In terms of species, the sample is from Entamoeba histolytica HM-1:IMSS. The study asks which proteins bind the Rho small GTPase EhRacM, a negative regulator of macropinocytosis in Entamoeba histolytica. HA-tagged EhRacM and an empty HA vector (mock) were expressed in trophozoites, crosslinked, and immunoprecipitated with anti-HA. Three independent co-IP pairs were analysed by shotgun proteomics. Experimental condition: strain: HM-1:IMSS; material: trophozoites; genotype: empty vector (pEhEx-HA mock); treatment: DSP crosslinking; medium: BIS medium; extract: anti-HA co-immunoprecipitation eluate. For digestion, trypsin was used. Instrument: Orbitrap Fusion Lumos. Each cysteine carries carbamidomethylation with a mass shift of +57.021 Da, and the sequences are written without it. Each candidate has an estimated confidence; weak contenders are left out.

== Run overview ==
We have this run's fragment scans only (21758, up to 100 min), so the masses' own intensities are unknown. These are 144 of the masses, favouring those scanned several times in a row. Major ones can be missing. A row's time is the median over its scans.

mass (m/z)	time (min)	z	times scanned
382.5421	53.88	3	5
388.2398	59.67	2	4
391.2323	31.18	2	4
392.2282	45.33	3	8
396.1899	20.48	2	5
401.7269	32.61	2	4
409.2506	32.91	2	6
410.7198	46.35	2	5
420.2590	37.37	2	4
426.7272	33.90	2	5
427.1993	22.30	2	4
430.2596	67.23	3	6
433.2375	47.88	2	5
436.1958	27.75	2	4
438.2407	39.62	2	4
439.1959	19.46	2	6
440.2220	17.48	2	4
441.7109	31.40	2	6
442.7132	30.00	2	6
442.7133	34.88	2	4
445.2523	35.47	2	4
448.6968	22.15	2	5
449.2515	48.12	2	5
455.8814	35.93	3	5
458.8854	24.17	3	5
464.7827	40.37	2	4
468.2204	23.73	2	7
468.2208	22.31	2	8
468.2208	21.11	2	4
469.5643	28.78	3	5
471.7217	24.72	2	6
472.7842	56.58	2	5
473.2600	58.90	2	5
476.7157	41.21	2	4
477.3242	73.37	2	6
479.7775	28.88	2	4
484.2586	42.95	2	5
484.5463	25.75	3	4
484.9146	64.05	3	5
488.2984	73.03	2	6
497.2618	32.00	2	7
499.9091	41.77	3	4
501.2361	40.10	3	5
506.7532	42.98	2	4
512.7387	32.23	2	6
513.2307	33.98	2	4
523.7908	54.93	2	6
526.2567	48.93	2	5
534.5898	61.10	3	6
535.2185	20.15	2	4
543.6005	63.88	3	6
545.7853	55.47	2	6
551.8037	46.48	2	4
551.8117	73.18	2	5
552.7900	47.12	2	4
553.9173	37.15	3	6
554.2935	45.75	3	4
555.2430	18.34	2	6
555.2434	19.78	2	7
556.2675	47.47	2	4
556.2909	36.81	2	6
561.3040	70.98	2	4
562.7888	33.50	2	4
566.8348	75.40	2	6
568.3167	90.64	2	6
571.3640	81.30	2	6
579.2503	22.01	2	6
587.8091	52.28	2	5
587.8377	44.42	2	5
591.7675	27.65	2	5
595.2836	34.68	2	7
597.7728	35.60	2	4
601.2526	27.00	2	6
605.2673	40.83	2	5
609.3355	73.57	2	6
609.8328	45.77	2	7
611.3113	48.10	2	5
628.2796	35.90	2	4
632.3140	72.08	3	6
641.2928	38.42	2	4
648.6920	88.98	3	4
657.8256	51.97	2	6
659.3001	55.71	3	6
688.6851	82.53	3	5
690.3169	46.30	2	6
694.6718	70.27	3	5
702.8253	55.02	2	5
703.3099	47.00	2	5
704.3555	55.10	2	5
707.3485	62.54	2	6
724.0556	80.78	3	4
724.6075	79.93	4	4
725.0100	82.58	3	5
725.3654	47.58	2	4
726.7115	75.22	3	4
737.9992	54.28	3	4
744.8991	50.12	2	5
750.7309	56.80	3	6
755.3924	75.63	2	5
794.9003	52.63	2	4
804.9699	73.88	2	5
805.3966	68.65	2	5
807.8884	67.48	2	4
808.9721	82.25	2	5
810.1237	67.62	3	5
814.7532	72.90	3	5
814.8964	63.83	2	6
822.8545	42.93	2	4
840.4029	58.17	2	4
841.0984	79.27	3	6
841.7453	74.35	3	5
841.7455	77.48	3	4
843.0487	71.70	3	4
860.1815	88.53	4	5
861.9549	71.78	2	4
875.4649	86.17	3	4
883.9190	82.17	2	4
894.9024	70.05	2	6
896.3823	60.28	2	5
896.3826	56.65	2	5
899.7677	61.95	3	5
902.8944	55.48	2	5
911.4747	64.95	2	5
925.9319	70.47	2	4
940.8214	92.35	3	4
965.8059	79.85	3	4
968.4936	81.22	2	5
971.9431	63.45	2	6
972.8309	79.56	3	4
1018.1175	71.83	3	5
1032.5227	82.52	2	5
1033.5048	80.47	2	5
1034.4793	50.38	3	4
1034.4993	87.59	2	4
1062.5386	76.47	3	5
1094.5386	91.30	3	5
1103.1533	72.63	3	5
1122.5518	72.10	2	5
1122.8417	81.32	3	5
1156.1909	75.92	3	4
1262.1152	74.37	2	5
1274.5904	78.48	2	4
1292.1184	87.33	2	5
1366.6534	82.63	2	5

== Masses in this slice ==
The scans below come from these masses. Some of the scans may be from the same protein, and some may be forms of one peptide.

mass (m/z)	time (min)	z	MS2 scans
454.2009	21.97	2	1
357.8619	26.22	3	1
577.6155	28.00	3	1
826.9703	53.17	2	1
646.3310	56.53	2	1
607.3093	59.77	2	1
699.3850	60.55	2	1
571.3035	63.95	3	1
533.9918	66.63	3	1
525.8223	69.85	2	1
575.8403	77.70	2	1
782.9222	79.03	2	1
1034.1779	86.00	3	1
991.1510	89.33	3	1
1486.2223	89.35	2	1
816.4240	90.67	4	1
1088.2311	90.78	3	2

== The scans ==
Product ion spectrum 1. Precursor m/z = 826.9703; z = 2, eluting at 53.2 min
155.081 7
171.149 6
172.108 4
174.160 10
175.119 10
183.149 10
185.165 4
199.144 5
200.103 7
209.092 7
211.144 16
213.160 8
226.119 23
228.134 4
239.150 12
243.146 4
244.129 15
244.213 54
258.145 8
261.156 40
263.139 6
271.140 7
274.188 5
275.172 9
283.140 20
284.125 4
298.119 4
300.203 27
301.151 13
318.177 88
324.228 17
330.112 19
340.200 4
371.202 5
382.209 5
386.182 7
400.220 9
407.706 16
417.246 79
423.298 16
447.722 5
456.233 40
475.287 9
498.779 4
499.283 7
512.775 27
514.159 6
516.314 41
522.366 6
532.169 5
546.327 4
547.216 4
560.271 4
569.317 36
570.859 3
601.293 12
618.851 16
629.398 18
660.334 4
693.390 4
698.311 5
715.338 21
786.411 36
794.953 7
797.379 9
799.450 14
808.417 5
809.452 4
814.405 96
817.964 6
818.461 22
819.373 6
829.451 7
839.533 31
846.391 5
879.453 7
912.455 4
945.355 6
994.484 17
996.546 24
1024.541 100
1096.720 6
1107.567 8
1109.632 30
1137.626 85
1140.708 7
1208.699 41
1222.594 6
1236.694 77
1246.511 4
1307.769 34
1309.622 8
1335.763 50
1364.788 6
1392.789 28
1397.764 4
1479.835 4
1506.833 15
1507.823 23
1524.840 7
Assignment: VRDTENVPIIVVGNK
Assignment confidence: firm
Next best: none close
Protein: Ras family GTPase (EHI_058090, C4M8B0)
Fragment ions:
  261.156 y2
  318.177 y3
  417.246 y4
  516.314 y5
  629.398 y6
  839.533 y8
  1397.764 y13
  371.202 b3
  601.293 b5
  715.338 b6
  814.405 b7
  407.706 b7++
  456.233 b8++
  1024.541 b9
  512.775 b9++
  1137.626 b10
  569.317 b10++
  1236.694 b11
  618.851 b11++
  1335.763 b12
  1392.789 b13
  1506.833 b14
  243.146 y2-H2O
  244.129 y2-NH3
  301.151 y3-NH3
  400.220 y4-NH3
  499.283 y5-NH3
  239.150 b2-NH3
  698.311 b6-NH3
  797.379 b7-NH3
  447.722 b8-NH3++
  786.411 a7
  996.546 a9
  1109.632 a10
  1208.699 a11
  1307.769 a12
  1364.788 a13
  817.964 p-H2O++
  818.461 p-NH3++
  171.149 int. VV-CO
  183.149 int. PI-CO
  185.165 int. IV-CO
  199.144 int. VV
  211.144 int. PI
  213.160 int. IV
  271.140 int. VGN
  324.228 int. PII
  423.298 int. VPII
  522.366 int. PIIVV

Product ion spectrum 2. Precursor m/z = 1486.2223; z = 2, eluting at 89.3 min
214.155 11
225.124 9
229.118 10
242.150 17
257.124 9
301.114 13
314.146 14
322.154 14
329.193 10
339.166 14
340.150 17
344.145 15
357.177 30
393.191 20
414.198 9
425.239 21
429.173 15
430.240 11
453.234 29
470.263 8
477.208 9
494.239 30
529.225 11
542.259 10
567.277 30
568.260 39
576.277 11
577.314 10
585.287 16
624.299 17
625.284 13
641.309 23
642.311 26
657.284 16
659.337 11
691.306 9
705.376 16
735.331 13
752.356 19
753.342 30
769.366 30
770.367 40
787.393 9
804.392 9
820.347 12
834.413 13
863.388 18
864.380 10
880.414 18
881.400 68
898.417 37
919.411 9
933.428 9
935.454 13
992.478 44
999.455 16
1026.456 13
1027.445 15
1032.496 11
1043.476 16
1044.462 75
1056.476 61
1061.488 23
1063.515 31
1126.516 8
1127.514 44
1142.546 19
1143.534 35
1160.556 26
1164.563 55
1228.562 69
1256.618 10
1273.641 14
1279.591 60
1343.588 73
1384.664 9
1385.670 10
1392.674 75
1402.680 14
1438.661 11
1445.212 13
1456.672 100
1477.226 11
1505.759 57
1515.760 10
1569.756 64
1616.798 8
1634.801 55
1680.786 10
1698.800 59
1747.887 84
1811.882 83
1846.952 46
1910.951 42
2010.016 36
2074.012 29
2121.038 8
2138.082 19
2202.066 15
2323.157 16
Assignment: QLDLDGQQYVLEILDTAGTEQFTAM[+15.9949]R
Assignment confidence: firm
Next best: none close
Protein: Ras family GTPase (EHI_058090, C4M8B0)
Fragment ions:
  322.154 y2
  393.191 y3
  494.239 y4
  641.309 y5
  769.366 y6
  999.455 y8
  1056.476 y9
  1127.514 y10
  1228.562 y11
  1343.588 y12
  1456.672 y13
  1569.756 y14
  1698.800 y15
  1811.882 y16
  1910.951 y17
  2202.066 y19
  242.150 b2
  357.177 b3
  470.263 b4
  585.287 b5
  642.311 b6
  770.367 b7
  898.417 b8
  1061.488 b9
  1160.556 b10
  1273.641 b11
  1402.680 b12
  1515.760 b13
  329.193 y3-CH4SO
  430.240 y4-CH4SO
  477.208 y4-NH3
  834.413 y7-CH4SO
  935.454 y8-CH4SO
  992.478 y9-CH4SO
  1063.515 y10-CH4SO
  1164.563 y11-CH4SO
  1279.591 y12-CH4SO
  1392.674 y13-CH4SO
  1438.661 y13-H2O
  1505.759 y14-CH4SO
  1634.801 y15-CH4SO
  1680.786 y15-H2O
  1747.887 y16-CH4SO
  1846.952 y17-CH4SO
  2010.016 y18-CH4SO
  2138.082 y19-CH4SO
  2323.157 y21-CH4SO
  225.124 b2-NH3
  339.166 b3-H2O
  340.150 b3-NH3
  453.234 b4-NH3
  567.277 b5-H2O
  568.260 b5-NH3
  624.299 b6-H2O
  625.284 b6-NH3
  752.356 b7-H2O
  753.342 b7-NH3
  880.414 b8-H2O
  881.400 b8-NH3
  1043.476 b9-H2O
  1044.462 b9-NH3
  1142.546 b10-H2O
  1143.534 b10-NH3
  1256.618 b11-NH3
  1384.664 b12-H2O
  214.155 a2
  1477.226 p-H2O++
  229.118 int. LD
  257.124 int. QQ
  301.114 int. DGQ
  314.146 int. GQQ
  344.145 int. DLD
  414.198 int. LDGQ
  429.173 int. DGQQ
  1385.670 b12-H2O 13C

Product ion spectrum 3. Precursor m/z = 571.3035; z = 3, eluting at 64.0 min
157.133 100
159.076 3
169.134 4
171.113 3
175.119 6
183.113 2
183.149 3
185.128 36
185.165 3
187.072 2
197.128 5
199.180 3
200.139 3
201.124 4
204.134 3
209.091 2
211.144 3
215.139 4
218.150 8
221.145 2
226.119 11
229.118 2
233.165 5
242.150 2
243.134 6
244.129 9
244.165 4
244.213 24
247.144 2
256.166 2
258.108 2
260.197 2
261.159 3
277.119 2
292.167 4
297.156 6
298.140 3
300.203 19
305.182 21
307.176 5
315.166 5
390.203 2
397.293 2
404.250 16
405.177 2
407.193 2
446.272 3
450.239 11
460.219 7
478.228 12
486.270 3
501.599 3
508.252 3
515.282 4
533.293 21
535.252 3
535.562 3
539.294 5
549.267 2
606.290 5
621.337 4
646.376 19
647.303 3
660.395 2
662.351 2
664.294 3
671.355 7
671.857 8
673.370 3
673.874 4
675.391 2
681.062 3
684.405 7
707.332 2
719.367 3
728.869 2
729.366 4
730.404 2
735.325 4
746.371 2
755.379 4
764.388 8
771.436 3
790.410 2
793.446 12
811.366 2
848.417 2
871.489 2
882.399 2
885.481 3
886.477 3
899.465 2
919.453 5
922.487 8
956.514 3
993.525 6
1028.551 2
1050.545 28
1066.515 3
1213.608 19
Assignment: ALADKYGAEFLEVSAK
Assignment confidence: firm
Next best: none close
Protein: Ras family GTPase (EHI_058090, C4M8B0)
Fragment ions:
  218.150 y2
  305.182 y3
  404.250 y4
  533.293 y5
  646.376 y6
  793.446 y7
  922.487 y8
  993.525 y9
  1050.545 y10
  1213.608 y11
  671.355 y12++
  728.869 y13++
  764.388 y14++
  185.128 b2
  256.166 b3
  662.351 b6
  719.367 b7
  790.410 b8
  919.453 b9
  1066.515 b10
  200.139 y2-H2O
  201.124 y2-NH3
  515.282 y5-H2O
  755.379 y14-H2O++
  157.133 a2
  159.076 int. SA
  187.072 int. AD
  215.139 int. LE-CO
  229.118 int. EV
  233.165 int. FL-CO
  243.134 int. LE
  244.129 int. DK
  258.108 int. GAE
  261.159 int. FL
  277.119 int. EF
  292.167 int. KY
  315.166 int. ADK
  390.203 int. EFL
  405.177 int. GAEF
  407.193 int. DKY
  478.228 int. ADKY
  671.857 y12++ 13C

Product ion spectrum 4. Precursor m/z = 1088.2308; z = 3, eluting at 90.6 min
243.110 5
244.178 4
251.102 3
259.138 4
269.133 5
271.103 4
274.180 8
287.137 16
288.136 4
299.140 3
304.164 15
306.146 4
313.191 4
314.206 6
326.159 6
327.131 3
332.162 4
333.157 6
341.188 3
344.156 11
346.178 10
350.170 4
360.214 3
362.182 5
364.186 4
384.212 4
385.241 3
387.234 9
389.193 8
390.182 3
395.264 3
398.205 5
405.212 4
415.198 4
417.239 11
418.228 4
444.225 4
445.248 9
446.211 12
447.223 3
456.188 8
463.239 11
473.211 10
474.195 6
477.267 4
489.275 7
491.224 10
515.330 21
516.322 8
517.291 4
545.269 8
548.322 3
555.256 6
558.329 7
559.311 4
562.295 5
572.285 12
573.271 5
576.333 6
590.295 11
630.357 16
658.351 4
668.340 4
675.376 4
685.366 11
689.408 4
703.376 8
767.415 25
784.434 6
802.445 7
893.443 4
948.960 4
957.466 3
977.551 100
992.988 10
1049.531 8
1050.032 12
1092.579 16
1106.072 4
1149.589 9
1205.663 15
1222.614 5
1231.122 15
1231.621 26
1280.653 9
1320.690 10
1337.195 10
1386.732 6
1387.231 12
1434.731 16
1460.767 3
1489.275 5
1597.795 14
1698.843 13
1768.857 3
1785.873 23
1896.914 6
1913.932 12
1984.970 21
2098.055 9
Assignment: TGQGFVLVYSIIAQSTYNDLDPIHDQIVR
Assignment confidence: firm
Next best: none close
Protein: Ras family GTPase (EHI_058090, C4M8B0)
Fragment ions:
  515.330 y4
  630.357 y5
  767.415 y6
  384.212 y6++
  977.551 y8
  489.275 y8++
  1092.579 y9
  1205.663 y10
  1320.690 y11
  1434.731 y12
  1597.795 y13
  1698.843 y14
  1785.873 y15
  893.443 y15++
  1913.932 y16
  957.466 y16++
  1984.970 y17
  992.988 y17++
  2098.055 y18
  1049.531 y18++
  1106.072 y19++
  1149.589 y20++
  1231.122 y21++
  1280.653 y22++
  1337.195 y23++
  1386.732 y24++
  287.137 b3
  344.156 b4
  491.224 b5
  590.295 b6
  703.376 b7
  802.445 b8
  1768.857 y15-NH3
  1896.914 y16-NH3
  948.960 y16-NH3++
  1222.614 y21-NH3++
  327.131 b4-NH3
  473.211 b5-H2O
  474.195 b5-NH3
  572.285 b6-H2O
  573.271 b6-NH3
  685.366 b7-H2O
  784.434 b8-H2O
  1460.767 b14-NH3
  259.138 a3
  562.295 a6
  243.110 int. GQG
  251.102 int. YS
  304.164 int. GFV
  314.206 int. SII
  332.162 int. VYS-H2O
  333.157 int. QGF
  346.178 int. YSI-H2O
  350.170 int. VYS
  364.186 int. YSI
  385.241 int. SIIA
  477.267 int. YSII
  1050.032 y18++ 13C
  1231.621 y21++ 13C
  1387.231 y24++ 13C

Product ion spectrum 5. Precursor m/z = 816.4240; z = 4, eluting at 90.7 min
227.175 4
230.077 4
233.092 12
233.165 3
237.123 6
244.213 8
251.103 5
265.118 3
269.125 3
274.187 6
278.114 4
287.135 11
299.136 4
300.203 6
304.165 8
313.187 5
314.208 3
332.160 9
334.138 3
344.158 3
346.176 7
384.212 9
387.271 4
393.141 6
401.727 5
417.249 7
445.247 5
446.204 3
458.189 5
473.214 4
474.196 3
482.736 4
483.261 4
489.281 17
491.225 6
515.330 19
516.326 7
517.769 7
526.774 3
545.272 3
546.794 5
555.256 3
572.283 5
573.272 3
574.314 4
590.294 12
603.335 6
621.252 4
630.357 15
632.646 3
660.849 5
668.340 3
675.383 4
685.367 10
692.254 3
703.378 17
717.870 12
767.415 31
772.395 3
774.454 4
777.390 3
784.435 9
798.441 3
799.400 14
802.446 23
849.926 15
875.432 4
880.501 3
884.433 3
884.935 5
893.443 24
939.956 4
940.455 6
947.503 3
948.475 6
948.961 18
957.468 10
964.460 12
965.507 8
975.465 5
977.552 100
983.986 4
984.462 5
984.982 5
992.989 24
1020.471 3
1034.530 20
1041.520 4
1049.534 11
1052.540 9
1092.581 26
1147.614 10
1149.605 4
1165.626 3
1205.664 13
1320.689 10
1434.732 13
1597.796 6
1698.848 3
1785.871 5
The same neutral mass as scan 4, in a different charge state and at about the same time. Recurring here: that scan's y12, y13, y14, y15, y15++, y16++, y17++ and y18++.
Assignment: TGQGFVLVYSIIAQSTYNDLDPIHDQIVR
Assignment confidence: firm
Next best: none close
Protein: Ras family GTPase (EHI_058090, C4M8B0)
Fragment ions:
  274.187 y2
  387.271 y3
  515.330 y4
  630.357 y5
  767.415 y6
  384.212 y6++
  880.501 y7
  977.552 y8
  489.281 y8++
  1092.581 y9
  546.794 y9++
  1205.664 y10
  603.335 y10++
  1320.689 y11
  660.849 y11++
  1434.732 y12
  717.870 y12++
  1597.796 y13
  799.400 y13++
  1698.848 y14
  849.926 y14++
  1785.871 y15
  893.443 y15++
  957.468 y16++
  992.989 y17++
  1049.534 y18++
  287.135 b3
  344.158 b4
  491.225 b5
  590.294 b6
  703.378 b7
  802.446 b8
  965.507 b9
  1052.540 b10
  1165.626 b11
  884.433 y15-H2O++
  884.935 y15-NH3++
  948.961 y16-NH3++
  983.986 y17-H2O++
  269.125 b3-H2O
  473.214 b5-H2O
  474.196 b5-NH3
  572.283 b6-H2O
  573.272 b6-NH3
  685.367 b7-H2O
  784.435 b8-H2O
  947.503 b9-H2O
  948.475 b9-NH3
  1034.530 b10-H2O
  1147.614 b11-H2O
  675.383 a7
  774.454 a8
  227.175 int. II
  230.077 int. ND
  233.092 int. YS-H2O
  237.123 int. TY-CO
  251.103 int. YS
  265.118 int. TY
  278.114 int. YN
  304.165 int. GFV
  313.187 int. IAQ
  314.208 int. SII
  393.141 int. YND
  417.249 int. GFVL
  458.189 int. NDLD

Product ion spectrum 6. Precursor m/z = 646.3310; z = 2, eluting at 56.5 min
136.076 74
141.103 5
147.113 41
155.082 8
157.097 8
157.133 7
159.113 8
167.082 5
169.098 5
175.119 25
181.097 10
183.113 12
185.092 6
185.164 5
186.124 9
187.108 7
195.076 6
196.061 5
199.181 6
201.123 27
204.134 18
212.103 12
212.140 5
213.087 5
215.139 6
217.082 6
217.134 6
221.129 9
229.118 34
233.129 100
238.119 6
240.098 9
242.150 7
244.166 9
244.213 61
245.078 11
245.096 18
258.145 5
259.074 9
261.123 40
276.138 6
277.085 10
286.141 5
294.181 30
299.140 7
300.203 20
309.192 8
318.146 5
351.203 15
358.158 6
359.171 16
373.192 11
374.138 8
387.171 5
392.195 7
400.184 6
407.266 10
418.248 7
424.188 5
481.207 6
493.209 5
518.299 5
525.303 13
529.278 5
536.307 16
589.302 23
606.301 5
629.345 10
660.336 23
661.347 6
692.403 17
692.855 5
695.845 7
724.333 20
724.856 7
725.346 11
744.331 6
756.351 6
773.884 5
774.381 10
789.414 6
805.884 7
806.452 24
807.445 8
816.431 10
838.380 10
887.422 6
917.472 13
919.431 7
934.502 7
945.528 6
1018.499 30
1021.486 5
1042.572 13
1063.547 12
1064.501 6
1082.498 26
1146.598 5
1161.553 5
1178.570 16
Assignment: LDEQNGVEIFK
Assignment confidence: firm
Next best: none close
Protein: Molybdenum cofactor synthesis protein3, putative (EHI_118040, C4LYY8)
Fragment ions:
  147.113 y1
  294.181 y2
  407.266 y3
  536.307 y4
  692.403 y6
  806.452 y7
  934.502 y8
  1063.547 y9
  1178.570 y10
  229.118 b2
  358.158 b3
  756.351 b7
  518.299 y4-H2O
  309.192 y5-H2O++
  789.414 y7-NH3
  917.472 y8-NH3
  1161.553 y10-NH3
  201.123 a2
  286.141 int. GVE
  400.184 int. NGVE

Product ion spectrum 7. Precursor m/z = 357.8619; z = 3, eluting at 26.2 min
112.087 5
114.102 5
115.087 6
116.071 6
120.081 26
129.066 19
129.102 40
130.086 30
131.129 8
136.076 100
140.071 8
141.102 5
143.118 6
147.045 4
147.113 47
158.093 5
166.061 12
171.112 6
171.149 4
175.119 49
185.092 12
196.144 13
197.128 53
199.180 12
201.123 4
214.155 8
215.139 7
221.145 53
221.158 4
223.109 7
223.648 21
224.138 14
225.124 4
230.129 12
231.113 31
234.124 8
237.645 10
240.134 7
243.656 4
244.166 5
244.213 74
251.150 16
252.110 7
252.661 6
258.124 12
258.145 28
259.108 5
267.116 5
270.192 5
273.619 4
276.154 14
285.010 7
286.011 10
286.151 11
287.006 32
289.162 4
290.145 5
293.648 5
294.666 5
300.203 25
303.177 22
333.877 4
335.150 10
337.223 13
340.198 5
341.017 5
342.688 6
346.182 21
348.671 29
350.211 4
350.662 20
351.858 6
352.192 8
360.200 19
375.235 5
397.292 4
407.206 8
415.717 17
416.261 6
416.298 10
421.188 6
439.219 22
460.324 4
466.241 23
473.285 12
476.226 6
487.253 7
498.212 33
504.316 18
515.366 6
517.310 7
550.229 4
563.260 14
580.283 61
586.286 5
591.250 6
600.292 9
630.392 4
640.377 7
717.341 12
Assignment: QIIHNYQR
Assignment confidence: firm
Next best: none close
Protein: Molybdenum cofactor synthesis protein3, putative (EHI_118040, C4LYY8)
Fragment ions:
  175.119 y1
  303.177 y2
  466.241 y3
  580.283 y4
  717.341 y5
  415.717 y6++
  158.093 y1-NH3
  286.151 y2-NH3
  563.260 y4-NH3
  350.662 y5-NH3++
  407.206 y6-NH3++
  224.138 b2-H2O
  225.124 b2-NH3
  337.223 b3-H2O
  237.645 b4-H2O++
  294.666 b5-H2O++
  214.155 a2
  351.858 p-H2O+++
  112.087 R-NH3 immonium
  136.076 Y immonium
  352.192 p-H2O+++ 13C

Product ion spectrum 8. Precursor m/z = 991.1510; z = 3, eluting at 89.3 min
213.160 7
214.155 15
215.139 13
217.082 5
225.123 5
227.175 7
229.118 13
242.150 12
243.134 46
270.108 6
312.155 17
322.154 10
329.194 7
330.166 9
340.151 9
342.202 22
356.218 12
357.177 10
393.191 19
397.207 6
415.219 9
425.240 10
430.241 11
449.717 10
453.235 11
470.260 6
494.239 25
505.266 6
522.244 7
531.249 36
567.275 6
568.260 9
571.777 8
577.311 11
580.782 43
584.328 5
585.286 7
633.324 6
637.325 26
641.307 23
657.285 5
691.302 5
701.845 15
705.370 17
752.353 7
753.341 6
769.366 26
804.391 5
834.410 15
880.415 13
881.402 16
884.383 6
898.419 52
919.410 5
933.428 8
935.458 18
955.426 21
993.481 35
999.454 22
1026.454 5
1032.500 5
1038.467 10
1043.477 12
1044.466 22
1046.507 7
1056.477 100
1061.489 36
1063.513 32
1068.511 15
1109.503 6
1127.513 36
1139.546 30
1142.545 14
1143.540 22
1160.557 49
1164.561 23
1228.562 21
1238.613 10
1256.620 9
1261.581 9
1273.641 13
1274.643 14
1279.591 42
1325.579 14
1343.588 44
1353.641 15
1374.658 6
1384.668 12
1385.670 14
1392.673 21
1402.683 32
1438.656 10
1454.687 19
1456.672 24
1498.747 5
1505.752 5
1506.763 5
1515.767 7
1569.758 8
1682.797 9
Same neutral mass as scan 2, at another charge and at about the same time. Recurring here: scan 2's y6, y8, y9, y10, y11, y12, y13 and y14.
Assignment: QLDLDGQQYVLEILDTAGTEQFTAM[+15.9949]R
Assignment confidence: firm
Next best: none close
Protein: Ras family GTPase (EHI_058090, C4M8B0)
Fragment ions:
  322.154 y2
  393.191 y3
  494.239 y4
  641.307 y5
  769.366 y6
  999.454 y8
  1056.477 y9
  1127.513 y10
  1228.562 y11
  1343.588 y12
  1456.672 y13
  1569.758 y14
  242.150 b2
  357.177 b3
  470.260 b4
  585.286 b5
  898.419 b8
  1061.489 b9
  1160.557 b10
  1273.641 b11
  1402.683 b12
  1515.767 b13
  329.194 y3-CH4SO
  430.241 y4-CH4SO
  577.311 y5-CH4SO
  312.155 y5-H2O++
  705.370 y6-CH4SO
  834.410 y7-CH4SO
  935.458 y8-CH4SO
  1038.467 y9-H2O
  1063.513 y10-CH4SO
  1109.503 y10-H2O
  1164.561 y11-CH4SO
  1279.591 y12-CH4SO
  1325.579 y12-H2O
  1392.673 y13-CH4SO
  1438.656 y13-H2O
  1505.752 y14-CH4SO
  225.123 b2-NH3
  340.151 b3-NH3
  453.235 b4-NH3
  567.275 b5-H2O
  568.260 b5-NH3
  752.353 b7-H2O
  753.341 b7-NH3
  880.415 b8-H2O
  881.402 b8-NH3
  1043.477 b9-H2O
  1044.466 b9-NH3
  1142.545 b10-H2O
  1143.540 b10-NH3
  1256.620 b11-NH3
  1384.668 b12-H2O
  1498.747 b13-NH3
  214.155 a2
  213.160 int. VL
  215.139 int. LE-CO
  217.082 int. DT
  227.175 int. IL
  229.118 int. LD
  243.134 int. LE
  330.166 int. LDT
  342.202 int. LDL
  356.218 int. LEI
  505.266 int. YVLE
  1274.643 b11 13C
  1385.670 b12-H2O 13C
  1506.763 y14-CH4SO 13C

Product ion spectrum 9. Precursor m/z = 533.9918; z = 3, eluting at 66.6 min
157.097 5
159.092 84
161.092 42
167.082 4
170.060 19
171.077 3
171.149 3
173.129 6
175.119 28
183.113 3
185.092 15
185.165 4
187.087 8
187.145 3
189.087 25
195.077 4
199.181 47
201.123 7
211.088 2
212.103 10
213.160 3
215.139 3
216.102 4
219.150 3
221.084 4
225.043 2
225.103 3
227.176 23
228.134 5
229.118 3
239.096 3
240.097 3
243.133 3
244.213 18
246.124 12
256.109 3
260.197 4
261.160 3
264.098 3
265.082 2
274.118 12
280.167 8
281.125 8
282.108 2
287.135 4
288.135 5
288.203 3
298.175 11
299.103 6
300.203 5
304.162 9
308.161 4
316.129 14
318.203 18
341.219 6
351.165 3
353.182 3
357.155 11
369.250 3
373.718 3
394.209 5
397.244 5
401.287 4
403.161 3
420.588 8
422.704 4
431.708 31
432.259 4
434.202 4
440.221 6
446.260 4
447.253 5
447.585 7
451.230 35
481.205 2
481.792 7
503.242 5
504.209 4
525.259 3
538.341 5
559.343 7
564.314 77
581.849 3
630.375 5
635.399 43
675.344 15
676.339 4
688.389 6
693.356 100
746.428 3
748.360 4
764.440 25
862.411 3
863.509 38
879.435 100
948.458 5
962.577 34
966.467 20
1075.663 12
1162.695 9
Assignment: LLNPSIVVEPHIIR
Assignment confidence: firm
Next best: none close
Protein: Molybdenum cofactor synthesis protein3, putative (EHI_118040, C4LYY8)
Fragment ions:
  175.119 y1
  288.203 y2
  401.287 y3
  538.341 y4
  635.399 y5
  318.203 y5++
  764.440 y6
  863.509 y7
  432.259 y7++
  962.577 y8
  481.792 y8++
  1075.663 y9
  1162.695 y10
  581.849 y10++
  630.375 y11++
  420.588 y11+++
  227.176 b2
  341.219 b3
  261.160 y4-NH3++
  746.428 y6-H2O
  373.718 y6-H2O++
  199.181 a2
  280.167 int. PSI-H2O
  298.175 int. PSI
  397.244 int. PSIV
Probable co-eluting peptide: TSWELFER (2+, m/z 534.26): b2 189.087, y2 304.162, y3 451.230, b4 504.209, y4 564.314, y5 693.356, y6 879.435, y7 966.467

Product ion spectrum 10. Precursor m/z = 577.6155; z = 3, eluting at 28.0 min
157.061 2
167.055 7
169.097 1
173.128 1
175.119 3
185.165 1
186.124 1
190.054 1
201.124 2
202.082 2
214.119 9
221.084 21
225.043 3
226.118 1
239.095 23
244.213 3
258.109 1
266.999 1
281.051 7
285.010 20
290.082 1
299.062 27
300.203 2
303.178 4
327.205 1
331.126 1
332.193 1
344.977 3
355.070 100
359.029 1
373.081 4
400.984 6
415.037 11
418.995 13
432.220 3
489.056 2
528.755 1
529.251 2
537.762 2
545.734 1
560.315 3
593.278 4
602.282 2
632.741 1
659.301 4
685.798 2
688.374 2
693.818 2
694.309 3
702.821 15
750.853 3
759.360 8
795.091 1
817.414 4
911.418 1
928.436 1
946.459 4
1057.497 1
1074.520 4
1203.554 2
Assignment: GGVLSNEQEEQKEQR
Assignment confidence: firm
Next best: none close
Protein: Uncharacterized protein (EHI_156330, C4M4D3)
Fragment ions:
  175.119 y1
  303.178 y2
  432.220 y3
  560.315 y4
  688.374 y5
  817.414 y6
  946.459 y7
  1074.520 y8
  537.762 y8++
  1203.554 y9
  602.282 y9++
  659.301 y10++
  702.821 y11++
  759.360 y12++
  214.119 b3
  327.205 b4
  928.436 y7-H2O
  1057.497 y8-NH3
  528.755 y8-H2O++
  529.251 y8-NH3++
  593.278 y9-H2O++
  693.818 y11-H2O++
  694.309 y11-NH3++
  750.853 y12-NH3++
  186.124 a3
  331.126 int. SNE

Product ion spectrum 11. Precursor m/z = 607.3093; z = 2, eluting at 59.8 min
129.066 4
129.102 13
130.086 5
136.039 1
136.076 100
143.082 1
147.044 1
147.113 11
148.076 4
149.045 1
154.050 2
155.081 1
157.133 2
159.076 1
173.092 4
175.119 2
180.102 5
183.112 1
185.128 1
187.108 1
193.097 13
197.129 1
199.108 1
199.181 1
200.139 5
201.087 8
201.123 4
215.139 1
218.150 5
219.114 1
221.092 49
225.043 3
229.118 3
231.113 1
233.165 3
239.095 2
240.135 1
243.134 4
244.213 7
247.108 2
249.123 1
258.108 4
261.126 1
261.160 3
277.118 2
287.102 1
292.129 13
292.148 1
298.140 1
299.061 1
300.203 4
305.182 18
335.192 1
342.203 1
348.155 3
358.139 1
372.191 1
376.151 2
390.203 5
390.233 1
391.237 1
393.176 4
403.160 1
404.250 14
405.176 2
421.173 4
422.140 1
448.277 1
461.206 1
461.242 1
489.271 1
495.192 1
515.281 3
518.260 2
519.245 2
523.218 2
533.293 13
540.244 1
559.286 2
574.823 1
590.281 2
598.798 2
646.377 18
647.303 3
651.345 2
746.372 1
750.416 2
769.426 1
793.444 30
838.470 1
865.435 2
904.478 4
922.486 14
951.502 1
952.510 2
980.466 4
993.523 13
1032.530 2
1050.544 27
Relative to scan 3, the neutral mass is about 498.28 Da lighter. Recurring here: scan 3's y3, y4, y5, y6, y7, y8, y9 and y10. Shifted by that mass: scan 3's b8 to 292.129 (b3 here), b9 to 421.173 (b4 here).
Assignment: YGAEFLEVSAK
Assignment confidence: firm
Next best: none close
Protein: Ras family GTPase (EHI_058090, C4M8B0)
Fragment ions:
  147.113 y1
  218.150 y2
  305.182 y3
  404.250 y4
  533.293 y5
  646.377 y6
  793.444 y7
  922.486 y8
  993.523 y9
  1050.544 y10
  221.092 b2
  292.129 b3
  421.173 b4
  129.102 y1-H2O
  130.086 y1-NH3
  200.139 y2-H2O
  201.123 y2-NH3
  515.281 y5-H2O
  904.478 y8-H2O
  1032.530 y10-H2O
  403.160 b4-H2O
  193.097 a2
  393.176 a4
  598.798 p-NH3++
  129.066 int. GA
  159.076 int. SA
  173.092 int. AE-CO
  187.108 int. VS
  201.087 int. AE
  215.139 int. LE-CO
  229.118 int. EV
  233.165 int. FL-CO
  243.134 int. LE
  249.123 int. EF-CO
  258.108 int. GAE
  261.160 int. FL
  277.118 int. EF
  342.203 int. LEV
  348.155 int. AEF
  372.191 int. EFL-H2O
  390.203 int. EFL
  405.176 int. GAEF
  461.242 int. AEFL
  489.271 int. FLEV
  519.245 int. EFLE
  136.076 Y immonium

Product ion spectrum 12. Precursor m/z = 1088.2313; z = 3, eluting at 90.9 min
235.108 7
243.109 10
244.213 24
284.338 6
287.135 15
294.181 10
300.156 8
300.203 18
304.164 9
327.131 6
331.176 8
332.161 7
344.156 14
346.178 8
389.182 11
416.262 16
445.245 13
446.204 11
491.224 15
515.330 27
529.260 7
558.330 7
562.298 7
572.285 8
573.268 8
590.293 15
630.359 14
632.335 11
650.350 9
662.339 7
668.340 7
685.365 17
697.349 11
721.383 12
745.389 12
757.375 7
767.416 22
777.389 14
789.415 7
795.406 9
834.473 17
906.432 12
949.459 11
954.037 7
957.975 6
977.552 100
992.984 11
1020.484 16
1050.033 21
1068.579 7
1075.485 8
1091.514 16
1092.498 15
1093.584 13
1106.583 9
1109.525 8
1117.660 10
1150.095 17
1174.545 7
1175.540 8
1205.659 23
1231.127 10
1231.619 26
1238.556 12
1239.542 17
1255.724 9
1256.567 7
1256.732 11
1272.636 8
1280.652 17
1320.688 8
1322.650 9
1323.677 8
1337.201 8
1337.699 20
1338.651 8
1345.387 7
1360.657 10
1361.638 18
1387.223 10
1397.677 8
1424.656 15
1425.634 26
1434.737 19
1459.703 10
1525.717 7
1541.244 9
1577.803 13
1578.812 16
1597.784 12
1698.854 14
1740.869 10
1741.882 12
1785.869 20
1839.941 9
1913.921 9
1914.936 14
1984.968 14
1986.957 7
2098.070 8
The same precursor as scan 4 and at about the same time. Recurring here: scan 4's y15, y16, y17, y17++, y18, y21++, y22++ and y23++.
Assignment: TGQGFVLVYSIIAQSTYNDLDPIHDQIVR
Assignment confidence: firm
Next best: none close
Protein: Ras family GTPase (EHI_058090, C4M8B0)
Fragment ions:
  515.330 y4
  630.359 y5
  767.416 y6
  977.552 y8
  1205.659 y10
  1320.688 y11
  1434.737 y12
  1597.784 y13
  1698.854 y14
  1785.869 y15
  1913.921 y16
  1984.968 y17
  992.984 y17++
  2098.070 y18
  1231.127 y21++
  1280.652 y22++
  1337.201 y23++
  287.135 b3
  344.156 b4
  491.224 b5
  590.293 b6
  327.131 b4-NH3
  572.285 b6-H2O
  573.268 b6-NH3
  685.365 b7-H2O
  562.298 a6
  243.109 int. GQG
  304.164 int. GFV
  1231.619 y21++ 13C
  1337.699 y23++ 13C
  1914.936 y16 13C

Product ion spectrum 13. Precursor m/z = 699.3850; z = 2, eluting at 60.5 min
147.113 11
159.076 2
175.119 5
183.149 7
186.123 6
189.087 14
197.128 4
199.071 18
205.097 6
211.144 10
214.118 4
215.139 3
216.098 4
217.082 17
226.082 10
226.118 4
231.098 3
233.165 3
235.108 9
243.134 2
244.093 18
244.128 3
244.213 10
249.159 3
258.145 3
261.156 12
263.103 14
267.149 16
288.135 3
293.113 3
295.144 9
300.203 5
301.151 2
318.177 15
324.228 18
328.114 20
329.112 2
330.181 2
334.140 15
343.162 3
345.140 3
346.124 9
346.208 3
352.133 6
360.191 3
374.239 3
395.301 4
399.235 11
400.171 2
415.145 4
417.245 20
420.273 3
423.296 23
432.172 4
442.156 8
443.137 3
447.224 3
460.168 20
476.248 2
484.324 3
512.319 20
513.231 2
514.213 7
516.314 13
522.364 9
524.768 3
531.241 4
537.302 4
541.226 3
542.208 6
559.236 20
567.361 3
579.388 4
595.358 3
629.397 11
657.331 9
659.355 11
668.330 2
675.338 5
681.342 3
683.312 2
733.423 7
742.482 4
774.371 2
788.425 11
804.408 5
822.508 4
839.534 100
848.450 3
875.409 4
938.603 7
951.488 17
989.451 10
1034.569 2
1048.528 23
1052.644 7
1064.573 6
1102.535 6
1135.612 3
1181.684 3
Relative to scan 1, this peptide measures about 255.17 Da lighter. The peaks in common include that scan's y2, y3, y4, y5, y6 and y8. Shifted by that mass: that scan's b5 to 346.124 (b3 here), b6 to 460.168 (b4 here), b7 to 559.236 (b5 here).
Assignment: DTENVPIIVVGNK
Assignment confidence: firm
Next best: none close
Protein: Ras family GTPase (EHI_058090, C4M8B0)
Fragment ions:
  147.113 y1
  261.156 y2
  318.177 y3
  417.245 y4
  516.314 y5
  629.397 y6
  742.482 y7
  839.534 y8
  420.273 y8++
  938.603 y9
  1052.644 y10
  1181.684 y11
  217.082 b2
  346.124 b3
  460.168 b4
  559.236 b5
  244.128 y2-NH3
  301.151 y3-NH3
  399.235 y4-H2O
  822.508 y8-NH3
  199.071 b2-H2O
  328.114 b3-H2O
  442.156 b4-H2O
  443.137 b4-NH3
  541.226 b5-H2O
  542.208 b5-NH3
  189.087 a2
  432.172 a4
  531.241 a5
  183.149 int. PI-CO
  186.123 int. NV-CO
  197.128 int. VP
  211.144 int. PI
  214.118 int. NV
  216.098 int. EN-CO
  226.082 int. EN-H2O
  231.098 int. TE
  244.093 int. EN
  324.228 int. PII
  343.162 int. ENV
  345.140 int. TEN
  423.296 int. VPII
  522.364 int. PIIVV
  579.388 int. PIIVVG
Probable co-eluting peptide: FGM[+15.9949]PFTDELAQK (2+, m/z 700.33): b2 205.097, y3 346.208, b3 352.133, y7 804.408, y9 1048.528

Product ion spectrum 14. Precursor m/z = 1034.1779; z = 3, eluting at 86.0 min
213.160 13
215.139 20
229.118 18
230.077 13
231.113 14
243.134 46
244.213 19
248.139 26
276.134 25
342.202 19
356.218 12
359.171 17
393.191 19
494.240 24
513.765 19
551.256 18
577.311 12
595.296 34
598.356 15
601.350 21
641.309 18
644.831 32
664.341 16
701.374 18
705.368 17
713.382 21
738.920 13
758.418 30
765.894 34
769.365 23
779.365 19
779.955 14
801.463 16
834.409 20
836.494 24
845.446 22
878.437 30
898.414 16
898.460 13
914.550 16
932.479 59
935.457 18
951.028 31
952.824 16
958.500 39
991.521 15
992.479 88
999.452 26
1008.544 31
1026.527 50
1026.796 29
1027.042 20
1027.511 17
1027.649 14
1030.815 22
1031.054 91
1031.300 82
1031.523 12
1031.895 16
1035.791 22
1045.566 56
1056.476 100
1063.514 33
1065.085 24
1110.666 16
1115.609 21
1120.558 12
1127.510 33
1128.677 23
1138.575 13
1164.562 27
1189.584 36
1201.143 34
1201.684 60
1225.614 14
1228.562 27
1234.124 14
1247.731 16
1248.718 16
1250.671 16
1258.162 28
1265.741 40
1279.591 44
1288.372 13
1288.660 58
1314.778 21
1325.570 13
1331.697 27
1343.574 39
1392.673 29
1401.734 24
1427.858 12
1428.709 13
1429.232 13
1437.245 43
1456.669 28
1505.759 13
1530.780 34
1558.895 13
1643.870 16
Assignment: KQLDLDGQQYVLEILDTAGTEQFTAM[+15.9949]R as its M+1 isotope
Assignment confidence: good
Next best: none close
Protein: Ras family GTPase (EHI_058090, C4M8B0)
Fragment ions:
  393.191 y3
  494.240 y4
  641.309 y5
  769.365 y6
  898.414 y7
  999.452 y8
  1056.476 y9
  1127.510 y10
  1228.562 y11
  1456.669 y13
  598.356 b5
  713.382 b6
  898.460 b8
  1026.527 b9
  513.765 b9++
  1189.584 b10
  595.296 b10++
  1288.660 b11
  644.831 b11++
  1401.734 b12
  701.374 b12++
  1530.780 b13
  765.894 b13++
  1643.870 b14
  577.311 y5-CH4SO
  705.368 y6-CH4SO
  834.409 y7-CH4SO
  935.457 y8-CH4SO
  992.479 y9-CH4SO
  1063.514 y10-CH4SO
  1164.562 y11-CH4SO
  1279.591 y12-CH4SO
  1325.570 y12-H2O
  1392.673 y13-CH4SO
  1505.759 y14-CH4SO
  342.202 int. LDL
  356.218 int. LEI

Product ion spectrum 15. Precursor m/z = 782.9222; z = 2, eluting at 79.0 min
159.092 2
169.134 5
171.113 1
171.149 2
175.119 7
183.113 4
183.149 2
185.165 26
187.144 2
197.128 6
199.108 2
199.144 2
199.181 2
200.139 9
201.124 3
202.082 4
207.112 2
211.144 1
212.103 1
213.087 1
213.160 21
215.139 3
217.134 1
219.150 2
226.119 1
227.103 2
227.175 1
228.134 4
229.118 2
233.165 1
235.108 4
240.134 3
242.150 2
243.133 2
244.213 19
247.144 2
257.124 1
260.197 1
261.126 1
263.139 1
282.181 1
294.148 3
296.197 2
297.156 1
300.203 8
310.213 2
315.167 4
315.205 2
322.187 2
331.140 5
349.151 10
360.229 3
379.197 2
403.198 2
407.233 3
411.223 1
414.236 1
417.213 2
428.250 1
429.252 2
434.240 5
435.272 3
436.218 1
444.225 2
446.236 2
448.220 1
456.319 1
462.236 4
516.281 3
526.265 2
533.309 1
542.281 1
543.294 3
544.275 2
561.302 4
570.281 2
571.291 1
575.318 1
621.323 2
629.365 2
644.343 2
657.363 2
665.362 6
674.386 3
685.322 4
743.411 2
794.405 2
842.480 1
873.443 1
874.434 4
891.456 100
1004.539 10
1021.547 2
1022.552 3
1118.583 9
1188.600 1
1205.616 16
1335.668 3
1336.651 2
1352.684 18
Assignment: LVFSNIPETELFR
Assignment confidence: firm
Next best: none close
Protein: RRM domain-containing protein (EHI_049380, C4LUE0)
Fragment ions:
  175.119 y1
  322.187 y2
  435.272 y3
  665.362 y5
  794.405 y6
  891.456 y7
  446.236 y7++
  1004.539 y8
  1118.583 y9
  1205.616 y10
  1352.684 y11
  213.160 b2
  360.229 b3
  561.302 b5
  674.386 b6
  873.443 y7-H2O
  874.434 y7-NH3
  1188.600 y10-NH3
  1335.668 y11-NH3
  429.252 b4-H2O
  543.294 b5-H2O
  544.275 b5-NH3
  657.363 b6-NH3
  185.165 a2
  533.309 a5
  183.149 int. IP-CO
  199.108 int. PE-CO
  200.139 int. NI-CO
  202.082 int. SN
  207.112 int. FS-CO
  211.144 int. IP
  215.139 int. EL-CO
  219.150 int. VF-CO
  227.103 int. PE
  228.134 int. NI
  235.108 int. FS
  243.133 int. EL
  247.144 int. VF
  297.156 int. SNI-H2O
  315.167 int. SNI
  331.140 int. FSN-H2O
  349.151 int. FSN
  448.220 int. VFSN
  462.236 int. FSNI
  570.281 int. PETEL

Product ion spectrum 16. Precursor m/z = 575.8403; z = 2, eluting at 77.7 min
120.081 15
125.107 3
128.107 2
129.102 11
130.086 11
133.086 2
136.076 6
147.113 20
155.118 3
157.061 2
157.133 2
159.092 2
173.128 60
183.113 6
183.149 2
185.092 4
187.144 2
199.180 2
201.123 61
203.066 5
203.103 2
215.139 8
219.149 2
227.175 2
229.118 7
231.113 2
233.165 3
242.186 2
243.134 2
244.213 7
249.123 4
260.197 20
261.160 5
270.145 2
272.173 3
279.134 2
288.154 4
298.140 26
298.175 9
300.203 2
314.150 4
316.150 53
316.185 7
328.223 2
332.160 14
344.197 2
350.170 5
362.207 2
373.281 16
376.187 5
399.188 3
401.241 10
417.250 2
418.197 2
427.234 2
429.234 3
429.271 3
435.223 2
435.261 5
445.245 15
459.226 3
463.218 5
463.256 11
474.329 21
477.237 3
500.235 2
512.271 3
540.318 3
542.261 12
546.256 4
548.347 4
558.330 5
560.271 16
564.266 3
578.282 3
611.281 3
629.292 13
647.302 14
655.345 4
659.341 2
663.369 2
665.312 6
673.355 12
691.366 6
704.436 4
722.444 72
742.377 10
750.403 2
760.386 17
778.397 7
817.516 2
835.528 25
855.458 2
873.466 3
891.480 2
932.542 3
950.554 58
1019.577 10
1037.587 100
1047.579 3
Assignment: ISDIFTTLIK
Assignment confidence: firm
Next best: none close
Protein: Ras family GTPase (EHI_058090, C4M8B0)
Fragment ions:
  147.113 y1
  260.197 y2
  373.281 y3
  474.329 y4
  722.444 y6
  835.528 y7
  950.554 y8
  1037.587 y9
  201.123 b2
  316.150 b3
  429.234 b4
  778.397 b7
  891.480 b8
  129.102 y1-H2O
  130.086 y1-NH3
  242.186 y2-H2O
  704.436 y6-H2O
  817.516 y7-H2O
  932.542 y8-H2O
  1019.577 y9-H2O
  183.113 b2-H2O
  298.140 b3-H2O
  659.341 b6-H2O
  760.386 b7-H2O
  873.466 b8-H2O
  173.128 a2
  288.154 a3
  401.241 a4
  750.403 a7
  185.092 int. TT-H2O
  187.144 int. TL-CO
  199.180 int. LI-CO
  203.066 int. SD
  203.103 int. TT
  215.139 int. TL
  227.175 int. LI
  229.118 int. DI
  231.113 int. FT-H2O
  233.165 int. IF-CO
  249.123 int. FT
  261.160 int. IF
  298.175 int. TTL-H2O
  316.185 int. TTL
  328.223 int. TLI
  332.160 int. FTT-H2O
  344.197 int. IFT-H2O
  350.170 int. FTT
  362.207 int. IFT
  376.187 int. DIF
  429.271 int. TTLI
  463.218 int. SDIF
  463.256 int. IFTT
  477.237 int. DIFT
  120.081 F immonium

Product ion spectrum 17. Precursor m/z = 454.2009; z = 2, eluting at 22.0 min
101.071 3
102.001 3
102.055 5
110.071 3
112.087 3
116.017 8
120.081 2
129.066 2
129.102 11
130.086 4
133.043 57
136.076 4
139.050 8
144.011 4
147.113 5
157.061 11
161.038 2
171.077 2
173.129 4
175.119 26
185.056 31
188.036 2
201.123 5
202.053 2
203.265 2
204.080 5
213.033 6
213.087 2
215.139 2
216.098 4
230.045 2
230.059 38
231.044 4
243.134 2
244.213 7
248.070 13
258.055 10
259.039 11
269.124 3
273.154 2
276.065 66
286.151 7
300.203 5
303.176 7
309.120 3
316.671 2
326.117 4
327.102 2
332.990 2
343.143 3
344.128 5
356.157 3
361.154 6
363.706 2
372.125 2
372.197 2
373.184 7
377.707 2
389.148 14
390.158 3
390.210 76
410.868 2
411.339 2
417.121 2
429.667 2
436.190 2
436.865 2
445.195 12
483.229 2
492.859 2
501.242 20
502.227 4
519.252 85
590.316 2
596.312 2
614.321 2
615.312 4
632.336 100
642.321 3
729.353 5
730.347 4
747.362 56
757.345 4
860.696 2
Assignment: CDLESQR
Assignment confidence: firm
Next best: none close
Protein: Ras family GTPase (EHI_058090, C4M8B0)
Fragment ions:
  175.119 y1
  303.176 y2
  390.210 y3
  519.252 y4
  632.336 y5
  316.671 y5++
  747.362 y6
  276.065 b2
  389.148 b3
  286.151 y2-NH3
  372.197 y3-H2O
  373.184 y3-NH3
  501.242 y4-H2O
  502.227 y4-NH3
  614.321 y5-H2O
  615.312 y5-NH3
  729.353 y6-H2O
  258.055 b2-H2O
  133.043 a1
  248.070 a2
  361.154 a3
  445.195 p-H2O++
  215.139 int. LE-CO
  216.098 int. SQ
  243.134 int. LE
  101.071 Q immonium
  102.055 E immonium
  112.087 R-NH3 immonium

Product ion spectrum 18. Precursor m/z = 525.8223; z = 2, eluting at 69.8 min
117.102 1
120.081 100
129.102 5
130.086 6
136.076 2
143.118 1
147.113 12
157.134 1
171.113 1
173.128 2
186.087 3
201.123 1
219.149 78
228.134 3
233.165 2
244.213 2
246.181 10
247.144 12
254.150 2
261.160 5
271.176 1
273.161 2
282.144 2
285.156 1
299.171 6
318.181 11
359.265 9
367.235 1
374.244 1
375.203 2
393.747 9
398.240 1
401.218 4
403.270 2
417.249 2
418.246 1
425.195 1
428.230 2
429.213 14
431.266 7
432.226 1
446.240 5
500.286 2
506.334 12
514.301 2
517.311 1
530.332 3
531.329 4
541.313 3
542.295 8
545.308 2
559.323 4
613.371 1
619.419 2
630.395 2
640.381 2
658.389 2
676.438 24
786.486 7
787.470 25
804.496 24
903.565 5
Assignment: FVQGIFLVK
Assignment confidence: firm
Next best: none close
Protein: Ras family GTPase (EHI_058090, C4M8B0)
Fragment ions:
  147.113 y1
  246.181 y2
  359.265 y3
  506.334 y4
  619.419 y5
  676.438 y6
  804.496 y7
  903.565 y8
  247.144 b2
  375.203 b3
  432.226 b4
  545.308 b5
  129.102 y1-H2O
  130.086 y1-NH3
  787.470 y7-NH3
  219.149 a2
  517.311 p-NH3++
  143.118 int. GI-CO
  171.113 int. GI
  186.087 int. QG
  228.134 int. VQ
  233.165 int. IF-CO
  261.160 int. IF
  285.156 int. VQG
  299.171 int. QGI
  318.181 int. GIF
  374.244 int. IFL
  398.240 int. VQGI
  431.266 int. GIFL
  446.240 int. QGIF
  120.081 F immonium

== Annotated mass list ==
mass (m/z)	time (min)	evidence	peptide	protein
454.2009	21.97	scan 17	CDLESQR	Ras family GTPase (C4M8B0)
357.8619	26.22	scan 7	QIIHNYQR	Molybdenum cofactor synthesis protein3, putative (C4LYY8)
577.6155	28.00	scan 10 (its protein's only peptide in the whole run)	GGVLSNEQEEQKEQR	Uncharacterized protein (C4M4D3) (rests on one peptide)
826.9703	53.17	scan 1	VRDTENVPIIVVGNK	Ras family GTPase (C4M8B0)
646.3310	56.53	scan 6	LDEQNGVEIFK	Molybdenum cofactor synthesis protein3, putative (C4LYY8)
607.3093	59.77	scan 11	YGAEFLEVSAK	Ras family GTPase (C4M8B0)
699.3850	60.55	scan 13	DTENVPIIVVGNK	Ras family GTPase (C4M8B0)
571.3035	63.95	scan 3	ALADKYGAEFLEVSAK	Ras family GTPase (C4M8B0)
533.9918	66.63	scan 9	LLNPSIVVEPHIIR	Molybdenum cofactor synthesis protein3, putative (C4LYY8)
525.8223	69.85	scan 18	FVQGIFLVK	Ras family GTPase (C4M8B0)
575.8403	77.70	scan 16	ISDIFTTLIK	Ras family GTPase (C4M8B0)
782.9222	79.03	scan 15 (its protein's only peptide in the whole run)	LVFSNIPETELFR	RRM domain-containing protein (C4LUE0) (rests on one peptide)
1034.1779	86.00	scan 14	KQLDLDGQQYVLEILDTAGTEQFTAM[+15.9949]R as its M+1 isotope	Ras family GTPase (C4M8B0)
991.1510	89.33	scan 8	QLDLDGQQYVLEILDTAGTEQFTAM[+15.9949]R	Ras family GTPase (C4M8B0)
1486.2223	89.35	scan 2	QLDLDGQQYVLEILDTAGTEQFTAM[+15.9949]R	Ras family GTPase (C4M8B0)
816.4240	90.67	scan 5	TGQGFVLVYSIIAQSTYNDLDPIHDQIVR	Ras family GTPase (C4M8B0)
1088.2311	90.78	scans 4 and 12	TGQGFVLVYSIIAQSTYNDLDPIHDQIVR	Ras family GTPase (C4M8B0)

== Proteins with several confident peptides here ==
- Scans 1, 2, 3, 4, 5, 8, 11, 12, 13, 14, 16, 17 and 18: 10 peptides of Ras family GTPase (EHI_058090, C4M8B0). These scans cover residues 25-33, 44-70, 76-126, 135-150 and 155-164 of its 184 residues.
- Scans 6, 7 and 9: 3 peptides of Molybdenum cofactor synthesis protein3, putative (EHI_118040, C4LYY8). These scans cover residues 67-74 and 89-113 of its 250 residues.